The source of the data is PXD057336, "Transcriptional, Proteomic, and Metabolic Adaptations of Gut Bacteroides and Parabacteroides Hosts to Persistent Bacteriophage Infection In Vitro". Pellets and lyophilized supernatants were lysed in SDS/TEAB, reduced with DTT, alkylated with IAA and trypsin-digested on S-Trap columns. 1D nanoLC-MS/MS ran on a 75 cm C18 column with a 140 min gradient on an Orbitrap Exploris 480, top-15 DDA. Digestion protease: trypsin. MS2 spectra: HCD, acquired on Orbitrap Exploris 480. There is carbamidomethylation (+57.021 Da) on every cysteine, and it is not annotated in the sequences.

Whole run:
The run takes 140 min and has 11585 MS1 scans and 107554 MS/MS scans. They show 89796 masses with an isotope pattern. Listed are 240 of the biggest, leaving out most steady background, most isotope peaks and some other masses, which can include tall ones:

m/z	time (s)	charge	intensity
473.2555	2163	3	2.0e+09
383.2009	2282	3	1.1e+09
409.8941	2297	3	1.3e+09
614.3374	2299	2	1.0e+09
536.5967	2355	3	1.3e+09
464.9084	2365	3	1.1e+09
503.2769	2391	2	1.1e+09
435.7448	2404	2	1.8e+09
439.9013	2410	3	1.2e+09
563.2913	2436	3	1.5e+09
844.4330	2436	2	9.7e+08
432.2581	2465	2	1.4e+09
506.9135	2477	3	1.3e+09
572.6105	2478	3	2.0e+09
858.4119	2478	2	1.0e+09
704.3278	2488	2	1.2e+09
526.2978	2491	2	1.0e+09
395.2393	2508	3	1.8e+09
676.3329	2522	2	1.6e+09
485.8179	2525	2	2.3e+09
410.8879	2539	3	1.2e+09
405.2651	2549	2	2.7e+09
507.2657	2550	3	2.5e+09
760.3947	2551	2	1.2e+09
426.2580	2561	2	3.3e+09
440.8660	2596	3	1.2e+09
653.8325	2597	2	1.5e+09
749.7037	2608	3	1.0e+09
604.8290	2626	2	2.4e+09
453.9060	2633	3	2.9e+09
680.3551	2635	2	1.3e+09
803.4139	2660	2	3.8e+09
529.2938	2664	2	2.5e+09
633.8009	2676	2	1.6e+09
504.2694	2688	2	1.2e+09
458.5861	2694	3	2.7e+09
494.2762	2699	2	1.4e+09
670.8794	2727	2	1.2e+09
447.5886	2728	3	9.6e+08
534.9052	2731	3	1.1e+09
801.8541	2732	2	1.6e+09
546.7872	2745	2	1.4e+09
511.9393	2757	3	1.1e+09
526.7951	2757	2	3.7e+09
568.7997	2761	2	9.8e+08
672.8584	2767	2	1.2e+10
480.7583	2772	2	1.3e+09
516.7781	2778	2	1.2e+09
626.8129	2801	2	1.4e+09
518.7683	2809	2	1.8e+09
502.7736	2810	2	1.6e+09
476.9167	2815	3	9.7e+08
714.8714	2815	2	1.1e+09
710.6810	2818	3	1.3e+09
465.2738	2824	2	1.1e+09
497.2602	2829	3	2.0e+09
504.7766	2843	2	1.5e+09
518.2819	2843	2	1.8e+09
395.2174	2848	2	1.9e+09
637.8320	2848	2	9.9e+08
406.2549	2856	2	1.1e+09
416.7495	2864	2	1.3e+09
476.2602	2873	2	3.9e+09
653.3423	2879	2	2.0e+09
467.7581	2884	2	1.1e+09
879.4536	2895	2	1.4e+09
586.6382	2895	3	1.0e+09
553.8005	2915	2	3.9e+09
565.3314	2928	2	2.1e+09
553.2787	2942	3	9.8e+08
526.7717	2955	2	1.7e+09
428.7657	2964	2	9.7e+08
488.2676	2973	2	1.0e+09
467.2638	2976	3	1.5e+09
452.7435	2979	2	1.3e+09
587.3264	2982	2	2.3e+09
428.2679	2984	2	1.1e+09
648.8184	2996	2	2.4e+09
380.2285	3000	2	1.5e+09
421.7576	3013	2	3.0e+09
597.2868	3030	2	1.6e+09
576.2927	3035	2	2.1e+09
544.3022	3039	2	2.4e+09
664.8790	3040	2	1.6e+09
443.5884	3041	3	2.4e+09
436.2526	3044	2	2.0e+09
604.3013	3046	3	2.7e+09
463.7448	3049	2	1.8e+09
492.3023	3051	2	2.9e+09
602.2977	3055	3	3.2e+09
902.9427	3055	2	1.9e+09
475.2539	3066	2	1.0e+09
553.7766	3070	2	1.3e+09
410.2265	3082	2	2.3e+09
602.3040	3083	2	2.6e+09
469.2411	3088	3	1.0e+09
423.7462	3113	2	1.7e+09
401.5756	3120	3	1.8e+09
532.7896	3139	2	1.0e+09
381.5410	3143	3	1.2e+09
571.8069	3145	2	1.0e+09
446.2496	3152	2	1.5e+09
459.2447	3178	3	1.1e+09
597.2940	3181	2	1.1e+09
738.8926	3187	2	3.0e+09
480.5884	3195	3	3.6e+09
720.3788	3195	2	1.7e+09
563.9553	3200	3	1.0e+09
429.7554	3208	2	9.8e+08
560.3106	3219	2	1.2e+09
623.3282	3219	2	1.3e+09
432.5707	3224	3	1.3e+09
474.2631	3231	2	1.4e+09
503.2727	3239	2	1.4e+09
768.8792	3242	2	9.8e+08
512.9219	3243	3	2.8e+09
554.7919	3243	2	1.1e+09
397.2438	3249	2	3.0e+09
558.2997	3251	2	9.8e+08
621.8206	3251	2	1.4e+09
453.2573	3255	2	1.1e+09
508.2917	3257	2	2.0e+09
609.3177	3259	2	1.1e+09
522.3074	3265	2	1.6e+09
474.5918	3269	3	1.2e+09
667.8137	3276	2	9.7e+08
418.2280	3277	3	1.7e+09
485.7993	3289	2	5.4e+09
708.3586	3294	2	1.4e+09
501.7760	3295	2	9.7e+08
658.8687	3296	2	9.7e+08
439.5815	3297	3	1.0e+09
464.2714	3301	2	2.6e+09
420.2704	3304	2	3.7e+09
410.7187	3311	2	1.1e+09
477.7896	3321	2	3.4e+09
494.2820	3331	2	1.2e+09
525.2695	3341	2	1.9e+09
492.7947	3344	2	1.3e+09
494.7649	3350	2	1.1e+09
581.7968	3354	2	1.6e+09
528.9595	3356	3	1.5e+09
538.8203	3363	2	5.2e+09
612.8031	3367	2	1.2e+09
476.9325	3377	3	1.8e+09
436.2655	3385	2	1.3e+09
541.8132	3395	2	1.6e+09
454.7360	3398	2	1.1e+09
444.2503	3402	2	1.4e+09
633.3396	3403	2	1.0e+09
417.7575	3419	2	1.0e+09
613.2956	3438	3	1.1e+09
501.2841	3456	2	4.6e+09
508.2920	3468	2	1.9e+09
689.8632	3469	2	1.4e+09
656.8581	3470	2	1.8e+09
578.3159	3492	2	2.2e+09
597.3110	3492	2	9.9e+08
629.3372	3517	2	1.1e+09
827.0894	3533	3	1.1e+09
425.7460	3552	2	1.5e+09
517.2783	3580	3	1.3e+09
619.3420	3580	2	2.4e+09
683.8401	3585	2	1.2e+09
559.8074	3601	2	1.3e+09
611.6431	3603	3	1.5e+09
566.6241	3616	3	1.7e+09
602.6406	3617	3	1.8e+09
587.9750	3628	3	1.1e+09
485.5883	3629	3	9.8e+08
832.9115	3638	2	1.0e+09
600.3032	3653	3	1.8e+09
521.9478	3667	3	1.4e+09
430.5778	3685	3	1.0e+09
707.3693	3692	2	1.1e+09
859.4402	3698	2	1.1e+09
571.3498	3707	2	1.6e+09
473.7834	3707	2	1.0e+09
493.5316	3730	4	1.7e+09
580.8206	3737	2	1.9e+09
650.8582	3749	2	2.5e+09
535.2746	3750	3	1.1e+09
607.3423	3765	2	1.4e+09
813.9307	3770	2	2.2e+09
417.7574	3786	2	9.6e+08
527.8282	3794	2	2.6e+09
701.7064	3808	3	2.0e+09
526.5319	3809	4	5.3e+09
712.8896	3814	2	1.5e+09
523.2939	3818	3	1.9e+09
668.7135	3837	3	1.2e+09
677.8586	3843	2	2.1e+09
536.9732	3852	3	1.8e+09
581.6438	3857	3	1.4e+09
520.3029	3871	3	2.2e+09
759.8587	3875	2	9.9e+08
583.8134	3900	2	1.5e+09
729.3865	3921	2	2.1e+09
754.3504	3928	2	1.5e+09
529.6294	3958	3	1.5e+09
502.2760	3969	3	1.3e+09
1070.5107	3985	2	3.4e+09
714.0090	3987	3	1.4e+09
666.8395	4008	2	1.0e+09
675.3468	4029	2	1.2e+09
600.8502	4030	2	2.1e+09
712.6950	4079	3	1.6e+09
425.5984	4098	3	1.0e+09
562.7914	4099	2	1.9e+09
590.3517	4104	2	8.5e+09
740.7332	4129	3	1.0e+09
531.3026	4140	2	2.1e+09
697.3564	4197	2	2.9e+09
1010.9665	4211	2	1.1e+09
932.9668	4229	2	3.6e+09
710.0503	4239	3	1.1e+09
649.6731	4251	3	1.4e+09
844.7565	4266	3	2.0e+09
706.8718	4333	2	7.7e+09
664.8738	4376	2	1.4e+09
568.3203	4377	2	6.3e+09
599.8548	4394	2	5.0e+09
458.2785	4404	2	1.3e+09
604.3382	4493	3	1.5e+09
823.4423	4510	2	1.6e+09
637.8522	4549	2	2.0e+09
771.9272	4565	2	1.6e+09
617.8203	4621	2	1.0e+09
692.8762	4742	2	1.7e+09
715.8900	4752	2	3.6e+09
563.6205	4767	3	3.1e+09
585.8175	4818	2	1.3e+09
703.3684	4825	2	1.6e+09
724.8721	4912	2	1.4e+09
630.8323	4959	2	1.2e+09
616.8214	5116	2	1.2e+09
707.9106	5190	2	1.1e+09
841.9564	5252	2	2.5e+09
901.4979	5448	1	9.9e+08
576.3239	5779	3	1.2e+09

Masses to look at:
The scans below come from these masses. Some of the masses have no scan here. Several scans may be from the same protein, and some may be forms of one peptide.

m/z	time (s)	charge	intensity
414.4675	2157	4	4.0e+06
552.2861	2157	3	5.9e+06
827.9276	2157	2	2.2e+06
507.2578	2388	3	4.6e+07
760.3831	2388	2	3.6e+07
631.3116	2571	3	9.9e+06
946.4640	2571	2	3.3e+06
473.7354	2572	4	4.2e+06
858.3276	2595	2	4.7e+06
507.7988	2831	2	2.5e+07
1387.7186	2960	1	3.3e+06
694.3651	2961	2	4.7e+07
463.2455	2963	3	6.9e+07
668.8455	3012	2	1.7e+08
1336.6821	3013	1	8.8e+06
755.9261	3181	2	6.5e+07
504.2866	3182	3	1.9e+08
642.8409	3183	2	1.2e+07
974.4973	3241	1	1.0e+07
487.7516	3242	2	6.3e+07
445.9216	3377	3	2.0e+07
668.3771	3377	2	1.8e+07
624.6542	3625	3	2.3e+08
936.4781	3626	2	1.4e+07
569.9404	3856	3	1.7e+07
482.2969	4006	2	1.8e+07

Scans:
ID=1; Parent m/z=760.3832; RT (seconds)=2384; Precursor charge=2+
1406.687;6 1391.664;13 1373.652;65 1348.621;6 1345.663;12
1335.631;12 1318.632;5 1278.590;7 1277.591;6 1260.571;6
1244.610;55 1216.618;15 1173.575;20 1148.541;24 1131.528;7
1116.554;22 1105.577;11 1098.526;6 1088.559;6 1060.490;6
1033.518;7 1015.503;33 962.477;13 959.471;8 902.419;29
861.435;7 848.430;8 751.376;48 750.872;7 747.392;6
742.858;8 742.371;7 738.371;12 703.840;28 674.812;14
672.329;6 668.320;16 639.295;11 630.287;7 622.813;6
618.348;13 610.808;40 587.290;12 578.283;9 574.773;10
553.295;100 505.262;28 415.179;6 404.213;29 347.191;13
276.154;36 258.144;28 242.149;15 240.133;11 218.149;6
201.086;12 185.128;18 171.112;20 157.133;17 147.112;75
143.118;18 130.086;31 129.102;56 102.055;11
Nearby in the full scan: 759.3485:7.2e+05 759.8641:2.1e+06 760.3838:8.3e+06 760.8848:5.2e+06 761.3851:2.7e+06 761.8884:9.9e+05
What each peak is: y1 +K at 147.112; y2 +E at 276.154; y3 +A at 347.191; y4 +G at 404.213; y5 +T at 505.262; y6 +I at 618.348; y7 +E at 747.392; y8 +T at 848.430; y10 +TR at 1105.577; y10²⁺ at 553.295; y11²⁺ +D at 610.808; y12 +D at 1335.631; y12²⁺ at 668.320; y13 +A at 1406.687; y13²⁺ at 703.840; b2 +IA at 185.128; b4 +DD at 415.179; b6 +TR at 672.329; b8 +TE at 902.419; b9 +I at 1015.503; b10 +T at 1116.554; b11 +G at 1173.575; b11²⁺ at 587.290; b12 +A at 1244.610; b12²⁺ at 622.813; b13 +E at 1373.652; y1-H2O at 129.102; y1-NH3 at 130.086; y2-H2O at 258.144; y10-NH3 at 1088.559; b11-H2O²⁺ at 578.283; a2 at 157.133; a12 at 1216.618; a13 at 1345.663; parent-H2O²⁺ at 751.376; int. AE at 201.086; imm(E) at 102.055
Putative peptide: IADDTRTEITGAEK (prob. 99%)

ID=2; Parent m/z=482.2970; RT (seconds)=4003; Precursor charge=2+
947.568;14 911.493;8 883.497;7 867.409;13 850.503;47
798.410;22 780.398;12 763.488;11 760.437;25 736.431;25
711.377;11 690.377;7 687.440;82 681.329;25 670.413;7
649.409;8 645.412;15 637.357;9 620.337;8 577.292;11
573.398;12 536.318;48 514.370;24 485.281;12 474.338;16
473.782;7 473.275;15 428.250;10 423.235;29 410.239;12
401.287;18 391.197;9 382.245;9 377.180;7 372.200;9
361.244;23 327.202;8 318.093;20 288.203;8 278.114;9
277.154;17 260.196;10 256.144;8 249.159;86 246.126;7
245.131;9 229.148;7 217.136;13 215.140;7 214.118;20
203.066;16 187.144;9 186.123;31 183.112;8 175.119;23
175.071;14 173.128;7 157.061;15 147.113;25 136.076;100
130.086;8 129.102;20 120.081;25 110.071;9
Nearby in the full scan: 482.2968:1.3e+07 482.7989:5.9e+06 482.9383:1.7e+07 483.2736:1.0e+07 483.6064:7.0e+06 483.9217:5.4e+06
What each peak is: y1 +K at 147.113; y2 +L at 260.196; y3 +T at 361.244; y5 +VI at 573.398; y6 +N at 687.440; y7 +Y at 850.503; b2 +LY at 277.154; b3 +N at 391.197; y1-H2O at 129.102; y1-NH3 at 130.086; y6-NH3 at 670.413; a2 at 249.159; parent-NH3²⁺ at 473.782; int. NVI at 327.202; int. YNV at 377.180; int. NVIT at 428.250; imm(Y) at 136.076
Putative peptide: LYNVITLK (prob. 99%)
Probable second peptide in the scan: TNRIPESIITFR (3+), giving y1 at 175.119; b3 at 372.200; y3 at 423.235; b4 at 485.281; y4 at 536.318; b6 at 711.377; y6 at 736.431; b7 at 798.410; b8 at 911.493

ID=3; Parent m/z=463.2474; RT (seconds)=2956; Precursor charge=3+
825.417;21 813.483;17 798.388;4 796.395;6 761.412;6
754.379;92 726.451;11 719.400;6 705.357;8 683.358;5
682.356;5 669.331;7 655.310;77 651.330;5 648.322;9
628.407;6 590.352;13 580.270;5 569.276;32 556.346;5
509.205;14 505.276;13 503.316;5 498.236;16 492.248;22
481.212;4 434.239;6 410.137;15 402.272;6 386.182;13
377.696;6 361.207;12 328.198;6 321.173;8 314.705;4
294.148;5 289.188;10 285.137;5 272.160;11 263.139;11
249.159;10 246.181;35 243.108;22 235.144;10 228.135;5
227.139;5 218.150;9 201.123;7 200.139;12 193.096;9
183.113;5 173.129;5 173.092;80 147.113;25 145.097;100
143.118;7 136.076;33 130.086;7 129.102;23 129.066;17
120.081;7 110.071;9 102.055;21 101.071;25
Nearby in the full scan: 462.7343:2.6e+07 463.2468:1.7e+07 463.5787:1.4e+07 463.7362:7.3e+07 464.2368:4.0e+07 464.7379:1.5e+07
What each peak is: y1 +K at 147.113; y2 +A at 218.150; y3 +A at 289.188; y3²⁺ at 145.097; y4 +L at 402.272; y5 +T at 503.316; y6 +S at 590.352; y7 +E at 719.400; b3 +TFH at 386.182; b6 +PSV at 669.331; b7 +E at 798.388; y1-H2O at 129.102; y1-NH3 at 130.086; y2-H2O at 200.139; y2-NH3 at 201.123; y3-NH3 at 272.160; b6-H2O at 651.330; imm(E) at 102.055; imm(H) at 110.071; imm(F) at 120.081
Putative peptide: TFHPSVESTLAAK (prob. 99%)
Probable second peptide in the scan: TAVYMDVK (2+), giving b2 at 173.092; y2 at 246.181; y3 at 361.207; y4 at 492.248; y5 at 655.310; y6 at 754.379; y7 at 825.417

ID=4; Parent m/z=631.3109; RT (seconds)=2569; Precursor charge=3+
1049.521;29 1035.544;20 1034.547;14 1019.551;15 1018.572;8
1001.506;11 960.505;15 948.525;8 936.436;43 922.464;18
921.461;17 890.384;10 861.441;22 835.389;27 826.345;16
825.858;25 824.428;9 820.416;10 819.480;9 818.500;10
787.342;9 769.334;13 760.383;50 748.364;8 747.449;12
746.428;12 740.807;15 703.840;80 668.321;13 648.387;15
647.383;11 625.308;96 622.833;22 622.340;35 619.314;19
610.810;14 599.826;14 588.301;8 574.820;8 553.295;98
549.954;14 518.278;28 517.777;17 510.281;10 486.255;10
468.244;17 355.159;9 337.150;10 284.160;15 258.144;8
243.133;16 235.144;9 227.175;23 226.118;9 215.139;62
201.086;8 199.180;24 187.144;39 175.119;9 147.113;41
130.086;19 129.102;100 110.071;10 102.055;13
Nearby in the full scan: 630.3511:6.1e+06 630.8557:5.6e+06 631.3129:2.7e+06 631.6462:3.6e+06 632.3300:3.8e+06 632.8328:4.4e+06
Relative to scan 1, the neutral mass is about 372.16 Da heavier. The peaks in common include that scan's y1, y10²⁺, y11²⁺, y12²⁺ and y13²⁺. Moved by the same mass: that scan's b4 to 787.342 (b7 here).
What each peak is: y1 +K at 147.113; y10²⁺ at 553.295; y11²⁺ +D at 610.810; y12²⁺ +D at 668.321; y13²⁺ +A at 703.840; y14²⁺ +I at 760.383; y15²⁺ +K at 824.428; y15³⁺ at 549.954; y16³⁺ +D at 588.301; b4 at 486.255; b7 +ADD at 787.342; y1-H2O at 129.102; y1-NH3 at 130.086; y2-H2O at 258.144; b3-H2O at 355.159; b4-H2O at 468.244; b7-H2O at 769.334; a1 at 102.055; parent-H2O³⁺ at 625.308
Putative peptide: EDKIADDTRTEITGAEK (prob. 90%)

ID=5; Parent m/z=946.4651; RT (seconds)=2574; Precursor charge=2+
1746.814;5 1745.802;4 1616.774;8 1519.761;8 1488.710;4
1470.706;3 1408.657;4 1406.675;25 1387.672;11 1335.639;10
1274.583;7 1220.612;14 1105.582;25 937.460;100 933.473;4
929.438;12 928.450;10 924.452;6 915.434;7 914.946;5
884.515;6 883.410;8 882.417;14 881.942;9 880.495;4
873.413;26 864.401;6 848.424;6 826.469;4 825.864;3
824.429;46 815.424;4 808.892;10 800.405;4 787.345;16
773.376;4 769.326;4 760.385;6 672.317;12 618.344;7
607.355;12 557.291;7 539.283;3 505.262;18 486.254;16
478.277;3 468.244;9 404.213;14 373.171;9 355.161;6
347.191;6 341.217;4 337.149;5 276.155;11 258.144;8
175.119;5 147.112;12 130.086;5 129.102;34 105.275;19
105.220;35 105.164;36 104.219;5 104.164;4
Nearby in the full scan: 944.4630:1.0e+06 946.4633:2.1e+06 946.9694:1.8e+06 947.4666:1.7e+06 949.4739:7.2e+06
The same neutral mass as scan 4, at another charge and at about the same time. The peaks in common include that scan's b4, b7, y1, y14²⁺ and y15²⁺.
What each peak is: y1 +K at 147.112; y2 +E at 276.155; y3 +A at 347.191; y4 +G at 404.213; y5 +T at 505.262; y6 +I at 618.344; y10 at 1105.582; y11 +D at 1220.612; y12 +D at 1335.639; y13 +A at 1406.675; y14 +I at 1519.761; y14²⁺ at 760.385; y15²⁺ +K at 824.429; y16²⁺ +D at 881.942; b3 +EDK at 373.171; b4 +I at 486.254; b5 +A at 557.291; b6 +D at 672.317; b7 +D at 787.345; b11 at 1274.583; b12 +I at 1387.672; b13 +T at 1488.710; b14²⁺ +G at 773.376; b15 +A at 1616.774; b15²⁺ at 808.892; b16 +E at 1745.802; b16²⁺ at 873.413; y1-H2O at 129.102; y1-NH3 at 130.086; y2-H2O at 258.144; y15-H2O²⁺ at 815.424; b3-H2O at 355.161; b4-H2O at 468.244; b5-H2O at 539.283; b13-H2O at 1470.706; b16-H2O²⁺ at 864.401; parent-H2O²⁺ at 937.460; b16 iso1 at 1746.814
Putative peptide: EDKIADDTRTEITGAEK (prob. 99%)

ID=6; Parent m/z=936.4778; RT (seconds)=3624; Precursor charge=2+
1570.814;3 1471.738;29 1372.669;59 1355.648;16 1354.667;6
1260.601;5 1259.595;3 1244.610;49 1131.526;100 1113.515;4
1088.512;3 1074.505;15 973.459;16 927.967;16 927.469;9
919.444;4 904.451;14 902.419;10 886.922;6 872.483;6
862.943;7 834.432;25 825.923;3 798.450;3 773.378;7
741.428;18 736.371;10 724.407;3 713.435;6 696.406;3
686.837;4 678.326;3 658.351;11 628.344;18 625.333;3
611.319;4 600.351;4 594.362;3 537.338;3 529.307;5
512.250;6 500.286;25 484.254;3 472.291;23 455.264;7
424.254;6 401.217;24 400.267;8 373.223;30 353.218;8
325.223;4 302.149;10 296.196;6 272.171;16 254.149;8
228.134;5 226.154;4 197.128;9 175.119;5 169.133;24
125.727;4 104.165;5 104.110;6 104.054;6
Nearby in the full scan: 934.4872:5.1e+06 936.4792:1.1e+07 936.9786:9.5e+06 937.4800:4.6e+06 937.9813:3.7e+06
What each peak is: y1 +R at 175.119; y2 +P at 272.171; y3 +K at 400.267; y4 +E at 529.307; y5 +E at 658.351; y6 +D at 773.378; y7 +E at 902.419; y8 +A at 973.459; y9 +T at 1074.505; y10 +G at 1131.526; y11 +I at 1244.610; y12 +Q at 1372.669; y12²⁺ at 686.837; y13 +V at 1471.738; y13²⁺ at 736.371; y14 +V at 1570.814; y15²⁺ +P at 834.432; y16²⁺ +G at 862.943; b3 +FGP at 302.149; b4 +V at 401.217; b5 +V at 500.286; b6 +Q at 628.344; b7 +I at 741.428; b8 +G at 798.450; y10-H2O at 1113.515; y12-H2O at 1354.667; y12-NH3 at 1355.648; y12-NH3²⁺ at 678.326; y15-NH3²⁺ at 825.923; b6-NH3 at 611.319; b7-NH3 at 724.407; a4 at 373.223; a5 at 472.291; a6 at 600.351; a7 at 713.435; parent-H2O²⁺ at 927.469; parent-NH3²⁺ at 927.967; int. PV-CO at 169.133; int. PV at 197.128; int. KP at 226.154; int. VQ at 228.134; int. GPV at 254.149; int. PVV at 296.196; int. GPVV at 353.218; int. PVVQ at 424.254; int. PVVQI at 537.338; int. PVVQIG at 594.362
Putative peptide: FGPVVQIGTAEDEEKPR (prob. 99%)

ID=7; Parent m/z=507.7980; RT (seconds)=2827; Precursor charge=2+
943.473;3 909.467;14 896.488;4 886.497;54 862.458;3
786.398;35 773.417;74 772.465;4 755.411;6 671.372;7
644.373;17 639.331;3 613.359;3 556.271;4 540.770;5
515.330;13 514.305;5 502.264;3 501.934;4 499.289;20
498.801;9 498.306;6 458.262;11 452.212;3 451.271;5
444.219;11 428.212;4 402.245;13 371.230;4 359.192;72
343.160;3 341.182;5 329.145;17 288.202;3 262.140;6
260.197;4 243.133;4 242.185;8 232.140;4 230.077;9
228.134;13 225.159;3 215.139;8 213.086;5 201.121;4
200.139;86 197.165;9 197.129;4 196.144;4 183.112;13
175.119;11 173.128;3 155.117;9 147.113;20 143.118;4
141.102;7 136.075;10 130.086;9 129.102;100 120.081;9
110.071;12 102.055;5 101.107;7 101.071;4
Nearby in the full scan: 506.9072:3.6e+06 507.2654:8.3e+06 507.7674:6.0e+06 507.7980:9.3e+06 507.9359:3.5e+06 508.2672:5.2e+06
What each peak is: y1 +R at 175.119; y2 +G at 232.140; y4 +GI at 402.245; y5 +L at 515.330; y6 +E at 644.373; y7 +E at 773.417; y8 +L at 886.497; b2 +KL at 242.185; b3 +E at 371.230; b5 +EL at 613.359; y5-NH3 at 498.306; y7-H2O at 755.411; b2-NH3 at 225.159; a1 at 101.107; parent-H2O²⁺ at 498.801; parent-NH3²⁺ at 499.289; int. GIG at 228.134; imm(E) at 102.055
Putative peptide: KLEELGIGR (prob. 99%)

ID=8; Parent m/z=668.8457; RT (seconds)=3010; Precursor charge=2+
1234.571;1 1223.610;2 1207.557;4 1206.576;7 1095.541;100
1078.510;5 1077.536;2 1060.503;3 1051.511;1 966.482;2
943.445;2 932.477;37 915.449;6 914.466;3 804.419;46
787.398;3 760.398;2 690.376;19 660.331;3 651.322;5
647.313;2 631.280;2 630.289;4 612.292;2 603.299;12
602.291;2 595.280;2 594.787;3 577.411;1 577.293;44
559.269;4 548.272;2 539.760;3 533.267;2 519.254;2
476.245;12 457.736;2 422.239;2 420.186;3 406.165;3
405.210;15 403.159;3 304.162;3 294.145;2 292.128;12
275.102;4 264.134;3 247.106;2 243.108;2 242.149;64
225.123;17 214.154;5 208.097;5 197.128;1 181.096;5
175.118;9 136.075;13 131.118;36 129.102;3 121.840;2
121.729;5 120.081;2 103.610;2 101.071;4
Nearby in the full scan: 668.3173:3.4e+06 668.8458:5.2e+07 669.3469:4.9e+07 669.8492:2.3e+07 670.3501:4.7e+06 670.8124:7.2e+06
What each peak is: y1 +R at 175.118; y2 +E at 304.162; y4 +AT at 476.245; y5 +T at 577.293; y6 +I at 690.376; y7 +N at 804.419; y9 +YQ at 1095.541; y9²⁺ at 548.272; y10 +Q at 1223.610; b2 +LQ at 242.149; b3 +Y at 405.210; b4 +Q at 533.267; b5 +N at 647.313; b6 +I at 760.398; b8 +TA at 932.477; y7-NH3 at 787.398; y8-H2O²⁺ at 457.736; y9-H2O at 1077.536; y9-NH3 at 1078.510; y9-NH3²⁺ at 539.760; y10-NH3 at 1206.576; y10-H2O²⁺ at 603.299; b2-NH3 at 225.123; b5-NH3 at 630.289; b8-H2O at 914.466; b8-NH3 at 915.449; a2 at 214.154; parent-NH3²⁺ at 660.331; int. QN at 243.108; int. QY-CO at 264.134; int. QY at 292.128; int. QYQ at 420.186; int. YQNI at 519.254; imm(Q) at 101.071; imm(Y) at 136.075
Putative peptide: LQYQNITATER (prob. 99%)

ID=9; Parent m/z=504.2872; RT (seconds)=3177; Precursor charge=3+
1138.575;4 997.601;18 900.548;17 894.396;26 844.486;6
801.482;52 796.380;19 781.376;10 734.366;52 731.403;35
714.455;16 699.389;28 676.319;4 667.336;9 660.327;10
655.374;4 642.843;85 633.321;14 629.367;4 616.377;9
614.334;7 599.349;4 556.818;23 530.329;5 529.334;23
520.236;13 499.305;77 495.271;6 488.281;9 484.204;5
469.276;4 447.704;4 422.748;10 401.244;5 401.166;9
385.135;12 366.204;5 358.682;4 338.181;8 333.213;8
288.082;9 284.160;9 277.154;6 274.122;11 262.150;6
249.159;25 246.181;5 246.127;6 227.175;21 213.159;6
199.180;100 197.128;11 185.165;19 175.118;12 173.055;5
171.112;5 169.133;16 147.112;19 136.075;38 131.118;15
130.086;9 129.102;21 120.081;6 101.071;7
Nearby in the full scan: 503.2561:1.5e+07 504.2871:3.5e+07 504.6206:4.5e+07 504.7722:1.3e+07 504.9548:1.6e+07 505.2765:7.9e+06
What each peak is: y1 +K at 147.112; y2 +V at 246.181; y3 +S at 333.213; y5 +PV at 529.334; y7 +GK at 714.455; y8 +S at 801.482; y8²⁺ at 401.244; y9 +V at 900.548; y10 +P at 997.601; y10²⁺ at 499.305; y11²⁺ +D at 556.818; y12²⁺ +D at 614.334; y13²⁺ +G at 642.843; y14²⁺ +L at 699.389; b2 +IL at 227.175; y1-H2O at 129.102; y1-NH3 at 130.086; a2 at 199.180; int. PV-CO at 169.133; int. LG at 171.112; int. GD at 173.055; int. PV at 197.128; int. PVS at 284.160; int. GDD at 288.082; int. GDDP at 385.135; int. LGDD at 401.166; int. PVSGK at 469.276
Putative peptide: ILGDDPVSGKPVSVK (prob. 50%); LLGDDPVSGKPVSVK (prob. 50%)
The I/L forms fit the peaks equally well.

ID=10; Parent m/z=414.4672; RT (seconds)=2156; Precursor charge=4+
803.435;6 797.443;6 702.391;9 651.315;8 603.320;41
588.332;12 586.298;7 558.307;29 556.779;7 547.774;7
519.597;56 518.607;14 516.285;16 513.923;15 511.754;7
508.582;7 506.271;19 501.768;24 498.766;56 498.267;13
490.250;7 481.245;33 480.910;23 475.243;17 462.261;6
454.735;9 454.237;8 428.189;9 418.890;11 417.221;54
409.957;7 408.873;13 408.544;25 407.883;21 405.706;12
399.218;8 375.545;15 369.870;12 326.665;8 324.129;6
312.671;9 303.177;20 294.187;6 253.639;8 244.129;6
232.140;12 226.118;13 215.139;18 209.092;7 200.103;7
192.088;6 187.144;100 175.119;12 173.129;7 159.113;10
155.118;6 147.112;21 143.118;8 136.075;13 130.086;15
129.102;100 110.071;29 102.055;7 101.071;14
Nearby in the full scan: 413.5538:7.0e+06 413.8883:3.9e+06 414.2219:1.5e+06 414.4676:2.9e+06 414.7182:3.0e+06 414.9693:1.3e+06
What each peak is: y1 +R at 175.119; y2 +G at 232.140; y3 +A at 303.177; y4 +N at 417.221; y5 +V at 516.285; y6 +S at 603.320; y7 +V at 702.391; y8 +T at 803.435; y12³⁺ at 418.890; y14³⁺ +GE at 480.910; y15³⁺ +L at 518.607; b2 +TL at 215.139; b14³⁺ at 475.243; y6-NH3 at 586.298; a2 at 187.144; int. GEH at 324.129; imm(E) at 102.055; imm(H) at 110.071; y14³⁺ iso1 at 481.245
Putative peptide: TLGEHEGKTVSVNAGR (prob. 99%)

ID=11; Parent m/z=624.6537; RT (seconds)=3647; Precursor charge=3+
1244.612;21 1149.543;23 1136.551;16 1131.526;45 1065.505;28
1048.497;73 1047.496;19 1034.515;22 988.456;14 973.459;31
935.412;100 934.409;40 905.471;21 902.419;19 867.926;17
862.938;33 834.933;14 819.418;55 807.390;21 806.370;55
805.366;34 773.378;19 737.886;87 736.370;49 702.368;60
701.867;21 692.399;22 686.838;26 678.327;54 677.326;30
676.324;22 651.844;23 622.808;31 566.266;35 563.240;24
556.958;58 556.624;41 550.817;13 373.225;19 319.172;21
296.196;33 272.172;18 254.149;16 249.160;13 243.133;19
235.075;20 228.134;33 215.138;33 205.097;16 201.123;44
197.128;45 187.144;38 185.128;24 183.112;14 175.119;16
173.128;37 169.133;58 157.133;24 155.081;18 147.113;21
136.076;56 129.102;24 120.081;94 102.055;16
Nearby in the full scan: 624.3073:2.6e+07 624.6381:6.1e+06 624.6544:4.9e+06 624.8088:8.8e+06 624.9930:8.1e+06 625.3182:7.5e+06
Same neutral mass as scan 6, at another charge and at about the same time. Recurring here: that scan's y6, y7, y8, y10, y11, y12²⁺, y13²⁺ and y16²⁺.
What each peak is: y1 +R at 175.119; y2 +P at 272.172; y6 at 773.378; y7 +E at 902.419; y8 +A at 973.459; y10 +GT at 1131.526; y10²⁺ at 566.266; y11 +I at 1244.612; y11²⁺ at 622.808; y12²⁺ +Q at 686.838; y13²⁺ +V at 736.370; y15³⁺ +PV at 556.624; y16²⁺ +G at 862.938; b2 +FG at 205.097; y12-NH3²⁺ at 678.327; int. GPV at 254.149; int. PVV at 296.196; imm(E) at 102.055; imm(F) at 120.081; y15³⁺ iso1 at 556.958
Putative peptide: FGPVVQIGTAEDEEKPR (prob. 99%)
Probable second peptide in the scan: VTIEELEDGSR (2+), giving b2 at 201.123; y3 at 319.172; y5 at 563.240; y6 at 676.324; y7 at 805.366; y8 at 934.409; y9 at 1047.496

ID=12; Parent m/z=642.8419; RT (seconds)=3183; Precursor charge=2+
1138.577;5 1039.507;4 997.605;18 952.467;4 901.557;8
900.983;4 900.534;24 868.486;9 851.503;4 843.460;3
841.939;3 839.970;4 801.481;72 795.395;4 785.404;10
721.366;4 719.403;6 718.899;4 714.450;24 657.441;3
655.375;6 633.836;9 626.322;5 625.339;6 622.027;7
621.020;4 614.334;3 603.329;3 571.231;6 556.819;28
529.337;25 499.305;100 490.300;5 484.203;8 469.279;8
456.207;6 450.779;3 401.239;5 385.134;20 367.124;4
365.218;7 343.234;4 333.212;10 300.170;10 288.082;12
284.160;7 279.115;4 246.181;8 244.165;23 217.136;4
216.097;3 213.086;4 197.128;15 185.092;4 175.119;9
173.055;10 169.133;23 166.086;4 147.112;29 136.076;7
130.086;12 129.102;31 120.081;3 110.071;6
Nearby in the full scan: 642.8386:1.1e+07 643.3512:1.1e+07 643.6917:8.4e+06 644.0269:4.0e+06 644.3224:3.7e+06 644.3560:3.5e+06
What each peak is: y1 +K at 147.112; y2 +V at 246.181; y3 +S at 333.212; y5 +PV at 529.337; y7 +GK at 714.450; y8 +S at 801.481; y9²⁺ +V at 450.779; y10 +P at 997.605; y10²⁺ at 499.305; y11²⁺ +D at 556.819; y12²⁺ +D at 614.334; b2 +GD at 173.055; b3 +D at 288.082; b4 +P at 385.134; b5 +V at 484.203; b6 +S at 571.231; b10 at 952.467; b11 +S at 1039.507; b12 +V at 1138.577; y1-H2O at 129.102; y1-NH3 at 130.086; y10-H2O²⁺ at 490.300; b4-H2O at 367.124; a5 at 456.207; parent-H2O²⁺ at 633.836; int. PV-CO at 169.133; int. DP-CO at 185.092; int. PV at 197.128; int. DP at 213.086; int. PVS at 284.160; int. PVSGK at 469.279
Putative peptide: GDDPVSGKPVSVK (prob. 99%)

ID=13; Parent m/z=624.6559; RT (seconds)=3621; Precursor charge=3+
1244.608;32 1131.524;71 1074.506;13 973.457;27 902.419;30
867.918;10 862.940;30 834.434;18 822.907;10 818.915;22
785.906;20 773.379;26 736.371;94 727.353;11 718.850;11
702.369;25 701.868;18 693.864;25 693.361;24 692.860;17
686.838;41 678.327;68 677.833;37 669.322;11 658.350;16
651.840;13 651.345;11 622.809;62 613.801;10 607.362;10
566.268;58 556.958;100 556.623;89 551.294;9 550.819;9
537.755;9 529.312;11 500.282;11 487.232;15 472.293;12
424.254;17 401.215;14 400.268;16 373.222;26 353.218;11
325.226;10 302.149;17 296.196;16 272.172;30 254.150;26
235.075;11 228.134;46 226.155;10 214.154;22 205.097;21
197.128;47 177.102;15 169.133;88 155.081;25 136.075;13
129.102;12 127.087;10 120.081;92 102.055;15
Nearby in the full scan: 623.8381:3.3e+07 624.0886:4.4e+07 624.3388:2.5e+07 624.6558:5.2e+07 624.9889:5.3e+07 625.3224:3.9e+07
Same neutral mass as scan 6, in a different charge state and at about the same time. Recurring here: that scan's y8, y9, y10, y11, y12²⁺, y13²⁺, y15²⁺ and y16²⁺.
What each peak is: y2 +PR at 272.172; y3 +K at 400.268; y4 +E at 529.312; y5 +E at 658.350; y6 +D at 773.379; y7 +E at 902.419; y8 +A at 973.457; y8²⁺ at 487.232; y9 +T at 1074.506; y9²⁺ at 537.755; y10 +G at 1131.524; y10²⁺ at 566.268; y11 +I at 1244.608; y11²⁺ at 622.809; y12²⁺ +Q at 686.838; y13²⁺ +V at 736.371; y14²⁺ +V at 785.906; y15²⁺ +P at 834.434; y15³⁺ at 556.623; y16²⁺ +G at 862.940; b2 +FG at 205.097; b3 +P at 302.149; b4 +V at 401.215; b5 +V at 500.282; y11-H2O²⁺ at 613.801; y12-H2O²⁺ at 677.833; y12-NH3²⁺ at 678.327; a2 at 177.102; a4 at 373.222; a5 at 472.293; int. GP-CO at 127.087; int. GP at 155.081; int. PV-CO at 169.133; int. PV at 197.128; int. KP at 226.155; int. VQ at 228.134; int. GPV at 254.150; int. PVV at 296.196; int. GPVV at 353.218; int. PVVQ at 424.254; imm(E) at 102.055; imm(F) at 120.081; y15³⁺ iso1 at 556.958
Putative peptide: FGPVVQIGTAEDEEKPR (prob. 99%)

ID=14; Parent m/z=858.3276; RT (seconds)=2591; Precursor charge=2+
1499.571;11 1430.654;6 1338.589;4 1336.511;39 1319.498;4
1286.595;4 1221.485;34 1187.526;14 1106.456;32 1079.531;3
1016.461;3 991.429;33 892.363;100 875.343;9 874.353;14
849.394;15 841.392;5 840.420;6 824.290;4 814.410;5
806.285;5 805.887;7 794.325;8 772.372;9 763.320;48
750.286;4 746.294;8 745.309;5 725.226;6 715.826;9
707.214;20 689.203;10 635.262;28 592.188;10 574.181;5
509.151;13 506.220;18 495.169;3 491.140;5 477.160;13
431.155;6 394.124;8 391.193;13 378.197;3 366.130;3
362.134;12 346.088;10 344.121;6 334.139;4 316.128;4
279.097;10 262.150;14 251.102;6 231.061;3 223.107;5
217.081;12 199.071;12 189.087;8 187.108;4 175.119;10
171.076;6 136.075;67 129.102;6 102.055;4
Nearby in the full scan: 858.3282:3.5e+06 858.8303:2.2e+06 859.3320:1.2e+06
What each peak is: y1 +R at 175.119; y2 +S at 262.150; y3 +E at 391.193; y4 +D at 506.220; y5 +E at 635.262; y6 +Q at 763.320; y7 +E at 892.363; y8 +V at 991.429; y9 +D at 1106.456; y10 +D at 1221.485; y11 +D at 1336.511; y12 +Y at 1499.571; y12²⁺ at 750.286; b2 +ES at 217.081; b4 +YD at 495.169; b6 +DD at 725.226; b7 +V at 824.290; y6-H2O at 745.309; y6-NH3 at 746.294; y7-H2O at 874.353; y7-NH3 at 875.343; b2-H2O at 199.071; b3-H2O at 362.134; b4-H2O at 477.160; b5-H2O at 592.188; b6-H2O at 707.214; b7-H2O at 806.285; a1 at 102.055; a2 at 189.087; int. SY-CO at 223.107; int. DD at 231.061; int. SY at 251.102; int. YD at 279.097; int. DDD at 346.088; int. SYD at 366.130; int. YDD at 394.124; int. YDDD at 509.151; imm(Y) at 136.075
Putative peptide: ESYDDDVEQEDESR (prob. 99%)

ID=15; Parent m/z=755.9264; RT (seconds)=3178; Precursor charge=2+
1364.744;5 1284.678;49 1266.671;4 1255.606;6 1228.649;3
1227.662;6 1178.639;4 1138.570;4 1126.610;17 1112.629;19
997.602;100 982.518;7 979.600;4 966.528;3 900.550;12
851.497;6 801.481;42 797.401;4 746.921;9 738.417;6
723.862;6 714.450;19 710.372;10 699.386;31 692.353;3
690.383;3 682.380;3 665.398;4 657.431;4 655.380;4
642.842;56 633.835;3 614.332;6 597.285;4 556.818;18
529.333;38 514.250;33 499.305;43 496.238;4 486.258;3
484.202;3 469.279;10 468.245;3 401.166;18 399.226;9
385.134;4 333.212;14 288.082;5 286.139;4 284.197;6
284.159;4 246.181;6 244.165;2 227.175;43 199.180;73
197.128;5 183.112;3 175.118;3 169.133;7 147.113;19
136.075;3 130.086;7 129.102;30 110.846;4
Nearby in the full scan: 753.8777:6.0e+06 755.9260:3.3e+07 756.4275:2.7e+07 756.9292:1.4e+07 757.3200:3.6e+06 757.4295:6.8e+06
What each peak is: y1 +K at 147.113; y2 +V at 246.181; y3 +S at 333.212; y5 +PV at 529.333; y6 +K at 657.431; y7 +G at 714.450; y8 +S at 801.481; y9 +V at 900.550; y10 +P at 997.602; y10²⁺ at 499.305; y11 +D at 1112.629; y11²⁺ at 556.818; y12 +D at 1227.662; y12²⁺ at 614.332; y13 +G at 1284.678; y13²⁺ at 642.842; y14²⁺ +L at 699.386; b2 +IL at 227.175; b3 +G at 284.197; b4 +D at 399.226; b5 +D at 514.250; b7 +PV at 710.372; b8 +S at 797.401; b10 +GK at 982.518; b12 +PV at 1178.639; b14 +SV at 1364.744; y1-H2O at 129.102; y1-NH3 at 130.086; y10-H2O at 979.600; y13-H2O at 1266.671; y13-H2O²⁺ at 633.835; y14-H2O²⁺ at 690.383; b5-H2O at 496.238; a2 at 199.180; a5 at 486.258; a7 at 682.380; parent-H2O²⁺ at 746.921; int. PV-CO at 169.133; int. PV at 197.128; int. PVS at 284.159; int. LGD at 286.139; int. GDD at 288.082; int. GDDP at 385.134; int. LGDD at 401.166; int. PVSGK at 469.279
Putative peptide: ILGDDPVSGKPVSVK (prob. 50%); LLGDDPVSGKPVSVK (prob. 50%)
The I/L forms fit the peaks equally well.

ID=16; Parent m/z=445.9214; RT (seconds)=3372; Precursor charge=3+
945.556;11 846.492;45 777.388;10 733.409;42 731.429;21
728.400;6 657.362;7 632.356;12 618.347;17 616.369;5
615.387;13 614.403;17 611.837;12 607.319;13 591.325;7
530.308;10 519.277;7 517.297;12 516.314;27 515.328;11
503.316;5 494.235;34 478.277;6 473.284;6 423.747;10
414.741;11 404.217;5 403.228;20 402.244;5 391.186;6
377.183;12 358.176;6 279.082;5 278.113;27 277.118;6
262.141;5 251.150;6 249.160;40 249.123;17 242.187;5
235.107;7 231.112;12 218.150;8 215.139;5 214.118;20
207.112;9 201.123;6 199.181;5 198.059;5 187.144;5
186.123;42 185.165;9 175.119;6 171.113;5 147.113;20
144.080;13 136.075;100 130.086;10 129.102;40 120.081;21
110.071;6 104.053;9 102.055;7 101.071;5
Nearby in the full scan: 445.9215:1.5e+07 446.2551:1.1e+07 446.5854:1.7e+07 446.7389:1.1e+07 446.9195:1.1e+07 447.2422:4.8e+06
Relative to scan 2, the neutral mass is about 372.16 Da heavier. The peaks in common include that scan's y1. Shifted by that mass: scan 2's y2 to 632.356 (y5 here), y3 to 733.409 (y6 here), y5 to 945.556 (y8 here).
What each peak is: y1 +K at 147.113; y2 +D at 262.141; y3 +E at 391.186; y4 +K at 519.277; y5 +L at 632.356; y6 +T at 733.409; y7 +I at 846.492; y7²⁺ at 423.747; y8 +V at 945.556; y9²⁺ +N at 530.308; y10²⁺ +Y at 611.837; b8²⁺ at 473.284; y1-H2O at 129.102; y1-NH3 at 130.086; y7-H2O²⁺ at 414.741; a2 at 249.160; int. YNV at 377.183; imm(E) at 102.055; imm(Y) at 136.075
Putative peptide: LYNVITLKEDK (prob. 99%)

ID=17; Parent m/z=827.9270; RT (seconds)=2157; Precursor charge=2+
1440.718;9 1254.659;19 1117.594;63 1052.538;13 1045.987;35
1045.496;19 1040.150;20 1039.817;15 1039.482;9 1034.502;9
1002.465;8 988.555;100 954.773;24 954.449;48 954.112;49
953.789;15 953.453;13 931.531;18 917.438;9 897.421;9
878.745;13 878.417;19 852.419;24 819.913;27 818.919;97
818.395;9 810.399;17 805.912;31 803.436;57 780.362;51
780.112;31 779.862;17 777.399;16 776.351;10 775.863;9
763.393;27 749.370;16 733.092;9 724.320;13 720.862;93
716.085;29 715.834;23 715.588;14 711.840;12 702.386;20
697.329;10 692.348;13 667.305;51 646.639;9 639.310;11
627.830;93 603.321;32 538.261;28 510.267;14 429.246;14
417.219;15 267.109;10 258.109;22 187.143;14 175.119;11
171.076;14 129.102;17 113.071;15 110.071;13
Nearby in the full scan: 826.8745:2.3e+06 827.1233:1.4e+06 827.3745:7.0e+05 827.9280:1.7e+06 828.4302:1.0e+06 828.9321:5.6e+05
The same neutral mass as scan 10, in a different charge state and at about the same time. Recurring here: that scan's y1, y4, y6, y7 and y8.
What each peak is: y1 +R at 175.119; y4 +NAG at 417.219; y6 +SV at 603.321; y7 +V at 702.386; y8 +T at 803.436; y9 +K at 931.531; y10 +G at 988.555; y11 +E at 1117.594; y12 +H at 1254.659; y12²⁺ at 627.830; y13²⁺ +E at 692.348; y14 +G at 1440.718; y14²⁺ at 720.862; y15²⁺ +L at 777.399; b5 at 538.261; b6 +E at 667.305; b7 +G at 724.320; b8 +K at 852.419; b10 +TV at 1052.538; a2 at 187.143; a5 at 510.267; a6 at 639.310; parent-H2O²⁺ at 818.919; int. EH at 267.109; imm(H) at 110.071
Putative peptide: TLGEHEGKTVSVNAGR (prob. 99%)

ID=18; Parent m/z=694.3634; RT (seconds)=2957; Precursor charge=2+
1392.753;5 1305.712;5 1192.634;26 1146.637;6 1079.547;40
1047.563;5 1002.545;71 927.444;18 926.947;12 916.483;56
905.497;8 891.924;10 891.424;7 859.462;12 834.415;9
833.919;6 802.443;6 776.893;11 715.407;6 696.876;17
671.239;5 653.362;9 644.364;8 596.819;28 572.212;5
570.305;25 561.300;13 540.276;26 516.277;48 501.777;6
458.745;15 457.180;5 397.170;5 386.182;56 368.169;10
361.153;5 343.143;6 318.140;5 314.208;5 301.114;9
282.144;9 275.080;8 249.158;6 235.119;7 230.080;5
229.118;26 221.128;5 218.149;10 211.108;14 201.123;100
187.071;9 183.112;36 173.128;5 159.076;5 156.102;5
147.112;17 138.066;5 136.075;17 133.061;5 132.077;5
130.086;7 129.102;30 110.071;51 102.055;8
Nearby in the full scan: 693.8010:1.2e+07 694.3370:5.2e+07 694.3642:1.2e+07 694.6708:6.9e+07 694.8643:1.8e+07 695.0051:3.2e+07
Same neutral mass as scan 3, at another charge and at about the same time. The peaks in common include scan 3's b3, y1 and y2.
What each peak is: y1 +K at 147.112; y2 +A at 218.149; y9 at 905.497; y10 +P at 1002.545; y10²⁺ at 501.777; y11²⁺ +H at 570.305; b3 +TFH at 386.182; y1-H2O at 129.102; y1-NH3 at 130.086; y2-NH3 at 201.123; y11-H2O²⁺ at 561.300; b3-H2O at 368.169; a2 at 221.128; imm(E) at 102.055; imm(H) at 110.071
Putative peptide: TFHPSVESTLAAK (prob. 90%)
Probable second peptide in the scan: EVADNCSILYGGSAKPSNAK (3+), giving b2 at 229.118; y5 at 516.277; y7 at 715.407; y8 at 802.443; y9 at 859.462; y10 at 916.483; y11 at 1079.547; y12 at 1192.634; y13 at 1305.712; y14 at 1392.753

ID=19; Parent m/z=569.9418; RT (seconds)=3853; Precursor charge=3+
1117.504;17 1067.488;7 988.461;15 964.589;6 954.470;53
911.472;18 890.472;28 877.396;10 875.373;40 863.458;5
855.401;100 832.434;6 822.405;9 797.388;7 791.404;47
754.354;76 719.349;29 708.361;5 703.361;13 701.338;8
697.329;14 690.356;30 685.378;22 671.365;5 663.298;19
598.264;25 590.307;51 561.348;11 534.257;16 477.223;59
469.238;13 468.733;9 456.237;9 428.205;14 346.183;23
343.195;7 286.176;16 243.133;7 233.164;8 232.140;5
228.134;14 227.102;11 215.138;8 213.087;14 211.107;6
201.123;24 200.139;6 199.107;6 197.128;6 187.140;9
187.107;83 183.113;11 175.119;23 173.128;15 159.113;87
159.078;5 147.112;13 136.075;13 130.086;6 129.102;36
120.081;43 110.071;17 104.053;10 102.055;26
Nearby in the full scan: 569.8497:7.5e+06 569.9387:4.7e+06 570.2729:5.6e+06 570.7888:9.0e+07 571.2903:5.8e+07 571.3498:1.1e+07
What each peak is: y1 +R at 175.119; y2 +G at 232.140; y3 +N at 346.183; y4 +M at 477.223; y5 +I at 590.307; y6 +E at 719.349; y7 +L at 832.434; b4 at 534.257; b5 +E at 663.298; b7 +PD at 875.373; b8 +L at 988.461; b9 +E at 1117.504; y6-H2O at 701.338; imm(E) at 102.055; imm(M) at 104.053; imm(F) at 120.081
Putative peptide: KFEEEPDLEIMNGR as its M+1 isotope (prob. 99%)

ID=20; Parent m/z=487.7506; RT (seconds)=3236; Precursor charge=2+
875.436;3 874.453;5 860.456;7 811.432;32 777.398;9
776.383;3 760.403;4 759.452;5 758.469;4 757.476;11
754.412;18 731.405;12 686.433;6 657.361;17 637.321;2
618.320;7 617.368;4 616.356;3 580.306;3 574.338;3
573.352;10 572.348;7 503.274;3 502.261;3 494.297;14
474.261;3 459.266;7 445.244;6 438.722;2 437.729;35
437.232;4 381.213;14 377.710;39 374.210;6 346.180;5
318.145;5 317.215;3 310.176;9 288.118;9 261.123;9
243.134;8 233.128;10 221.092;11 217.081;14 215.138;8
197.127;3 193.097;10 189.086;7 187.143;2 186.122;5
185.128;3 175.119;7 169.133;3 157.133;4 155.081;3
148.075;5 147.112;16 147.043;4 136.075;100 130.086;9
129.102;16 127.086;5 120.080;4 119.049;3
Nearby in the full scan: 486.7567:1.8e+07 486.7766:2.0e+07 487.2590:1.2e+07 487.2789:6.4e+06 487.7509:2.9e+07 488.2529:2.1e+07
What each peak is: y1 +K at 147.112; y2 +Y at 310.176; y3 +A at 381.213; y4 +I at 494.297; y5 +Y at 657.361; y6 +P at 754.412; y6²⁺ at 377.710; y7 +G at 811.432; b2 +YG at 221.092; b3 +P at 318.145; y1-H2O at 129.102; y1-NH3 at 130.086; a2 at 193.097; int. GP-CO at 127.086; int. GP at 155.081; int. IA-CO at 157.133; int. IA at 185.128; int. PY-CO at 233.128; int. PY at 261.123; int. PYI at 374.210; int. PYIA at 445.244; imm(Y) at 136.075
Putative peptide: YGPYIAYK (prob. 99%)

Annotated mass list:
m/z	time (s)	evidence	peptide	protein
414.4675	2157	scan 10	TLGEHEGKTVSVNAGR	topA
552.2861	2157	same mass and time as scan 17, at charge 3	TLGEHEGKTVSVNAGR	topA
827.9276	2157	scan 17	TLGEHEGKTVSVNAGR	topA
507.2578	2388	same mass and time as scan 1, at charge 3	IADDTRTEITGAEK	topA
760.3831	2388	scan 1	IADDTRTEITGAEK	topA
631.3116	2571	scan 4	EDKIADDTRTEITGAEK	topA
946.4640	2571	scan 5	EDKIADDTRTEITGAEK	topA
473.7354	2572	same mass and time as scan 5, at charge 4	EDKIADDTRTEITGAEK	topA
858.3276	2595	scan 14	ESYDDDVEQEDESR	topA
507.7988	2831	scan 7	KLEELGIGR	topA
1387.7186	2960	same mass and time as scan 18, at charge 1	TFHPSVESTLAAK	topA
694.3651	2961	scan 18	TFHPSVESTLAAK	topA
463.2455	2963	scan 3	TFHPSVESTLAAK	topA
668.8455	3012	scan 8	LQYQNITATER	topA
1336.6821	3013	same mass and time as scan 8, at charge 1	LQYQNITATER	topA
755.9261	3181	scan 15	ILGDDPVSGKPVSVK (I or L uncertain)	topA
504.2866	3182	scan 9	ILGDDPVSGKPVSVK (I or L uncertain)	topA
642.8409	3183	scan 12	GDDPVSGKPVSVK	topA
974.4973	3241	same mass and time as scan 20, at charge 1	YGPYIAYK	topA
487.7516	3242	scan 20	YGPYIAYK	topA
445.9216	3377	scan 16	LYNVITLKEDK	topA
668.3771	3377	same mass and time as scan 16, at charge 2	LYNVITLKEDK	topA
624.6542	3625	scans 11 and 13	FGPVVQIGTAEDEEKPR	topA
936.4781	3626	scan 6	FGPVVQIGTAEDEEKPR	topA
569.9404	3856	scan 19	KFEEEPDLEIMNGR as its M+1 isotope	topA
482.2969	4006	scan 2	LYNVITLK	topA

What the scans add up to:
- Scans 1, 2, 3, 4, 5, 6, 7, 8, 9, 10, 11, 12, 13, 14, 15, 16, 17, 18, 19 and 20: 14 peptides of DNA topoisomerase 1 (topA, A0AB37MI84, Bacteroides intestinalis). These scans cover residues 407-420, 431-441, 457-465, 493-517, 573-585, 594-608, 612-628, 655-670 and 716-737 of its 785 residues.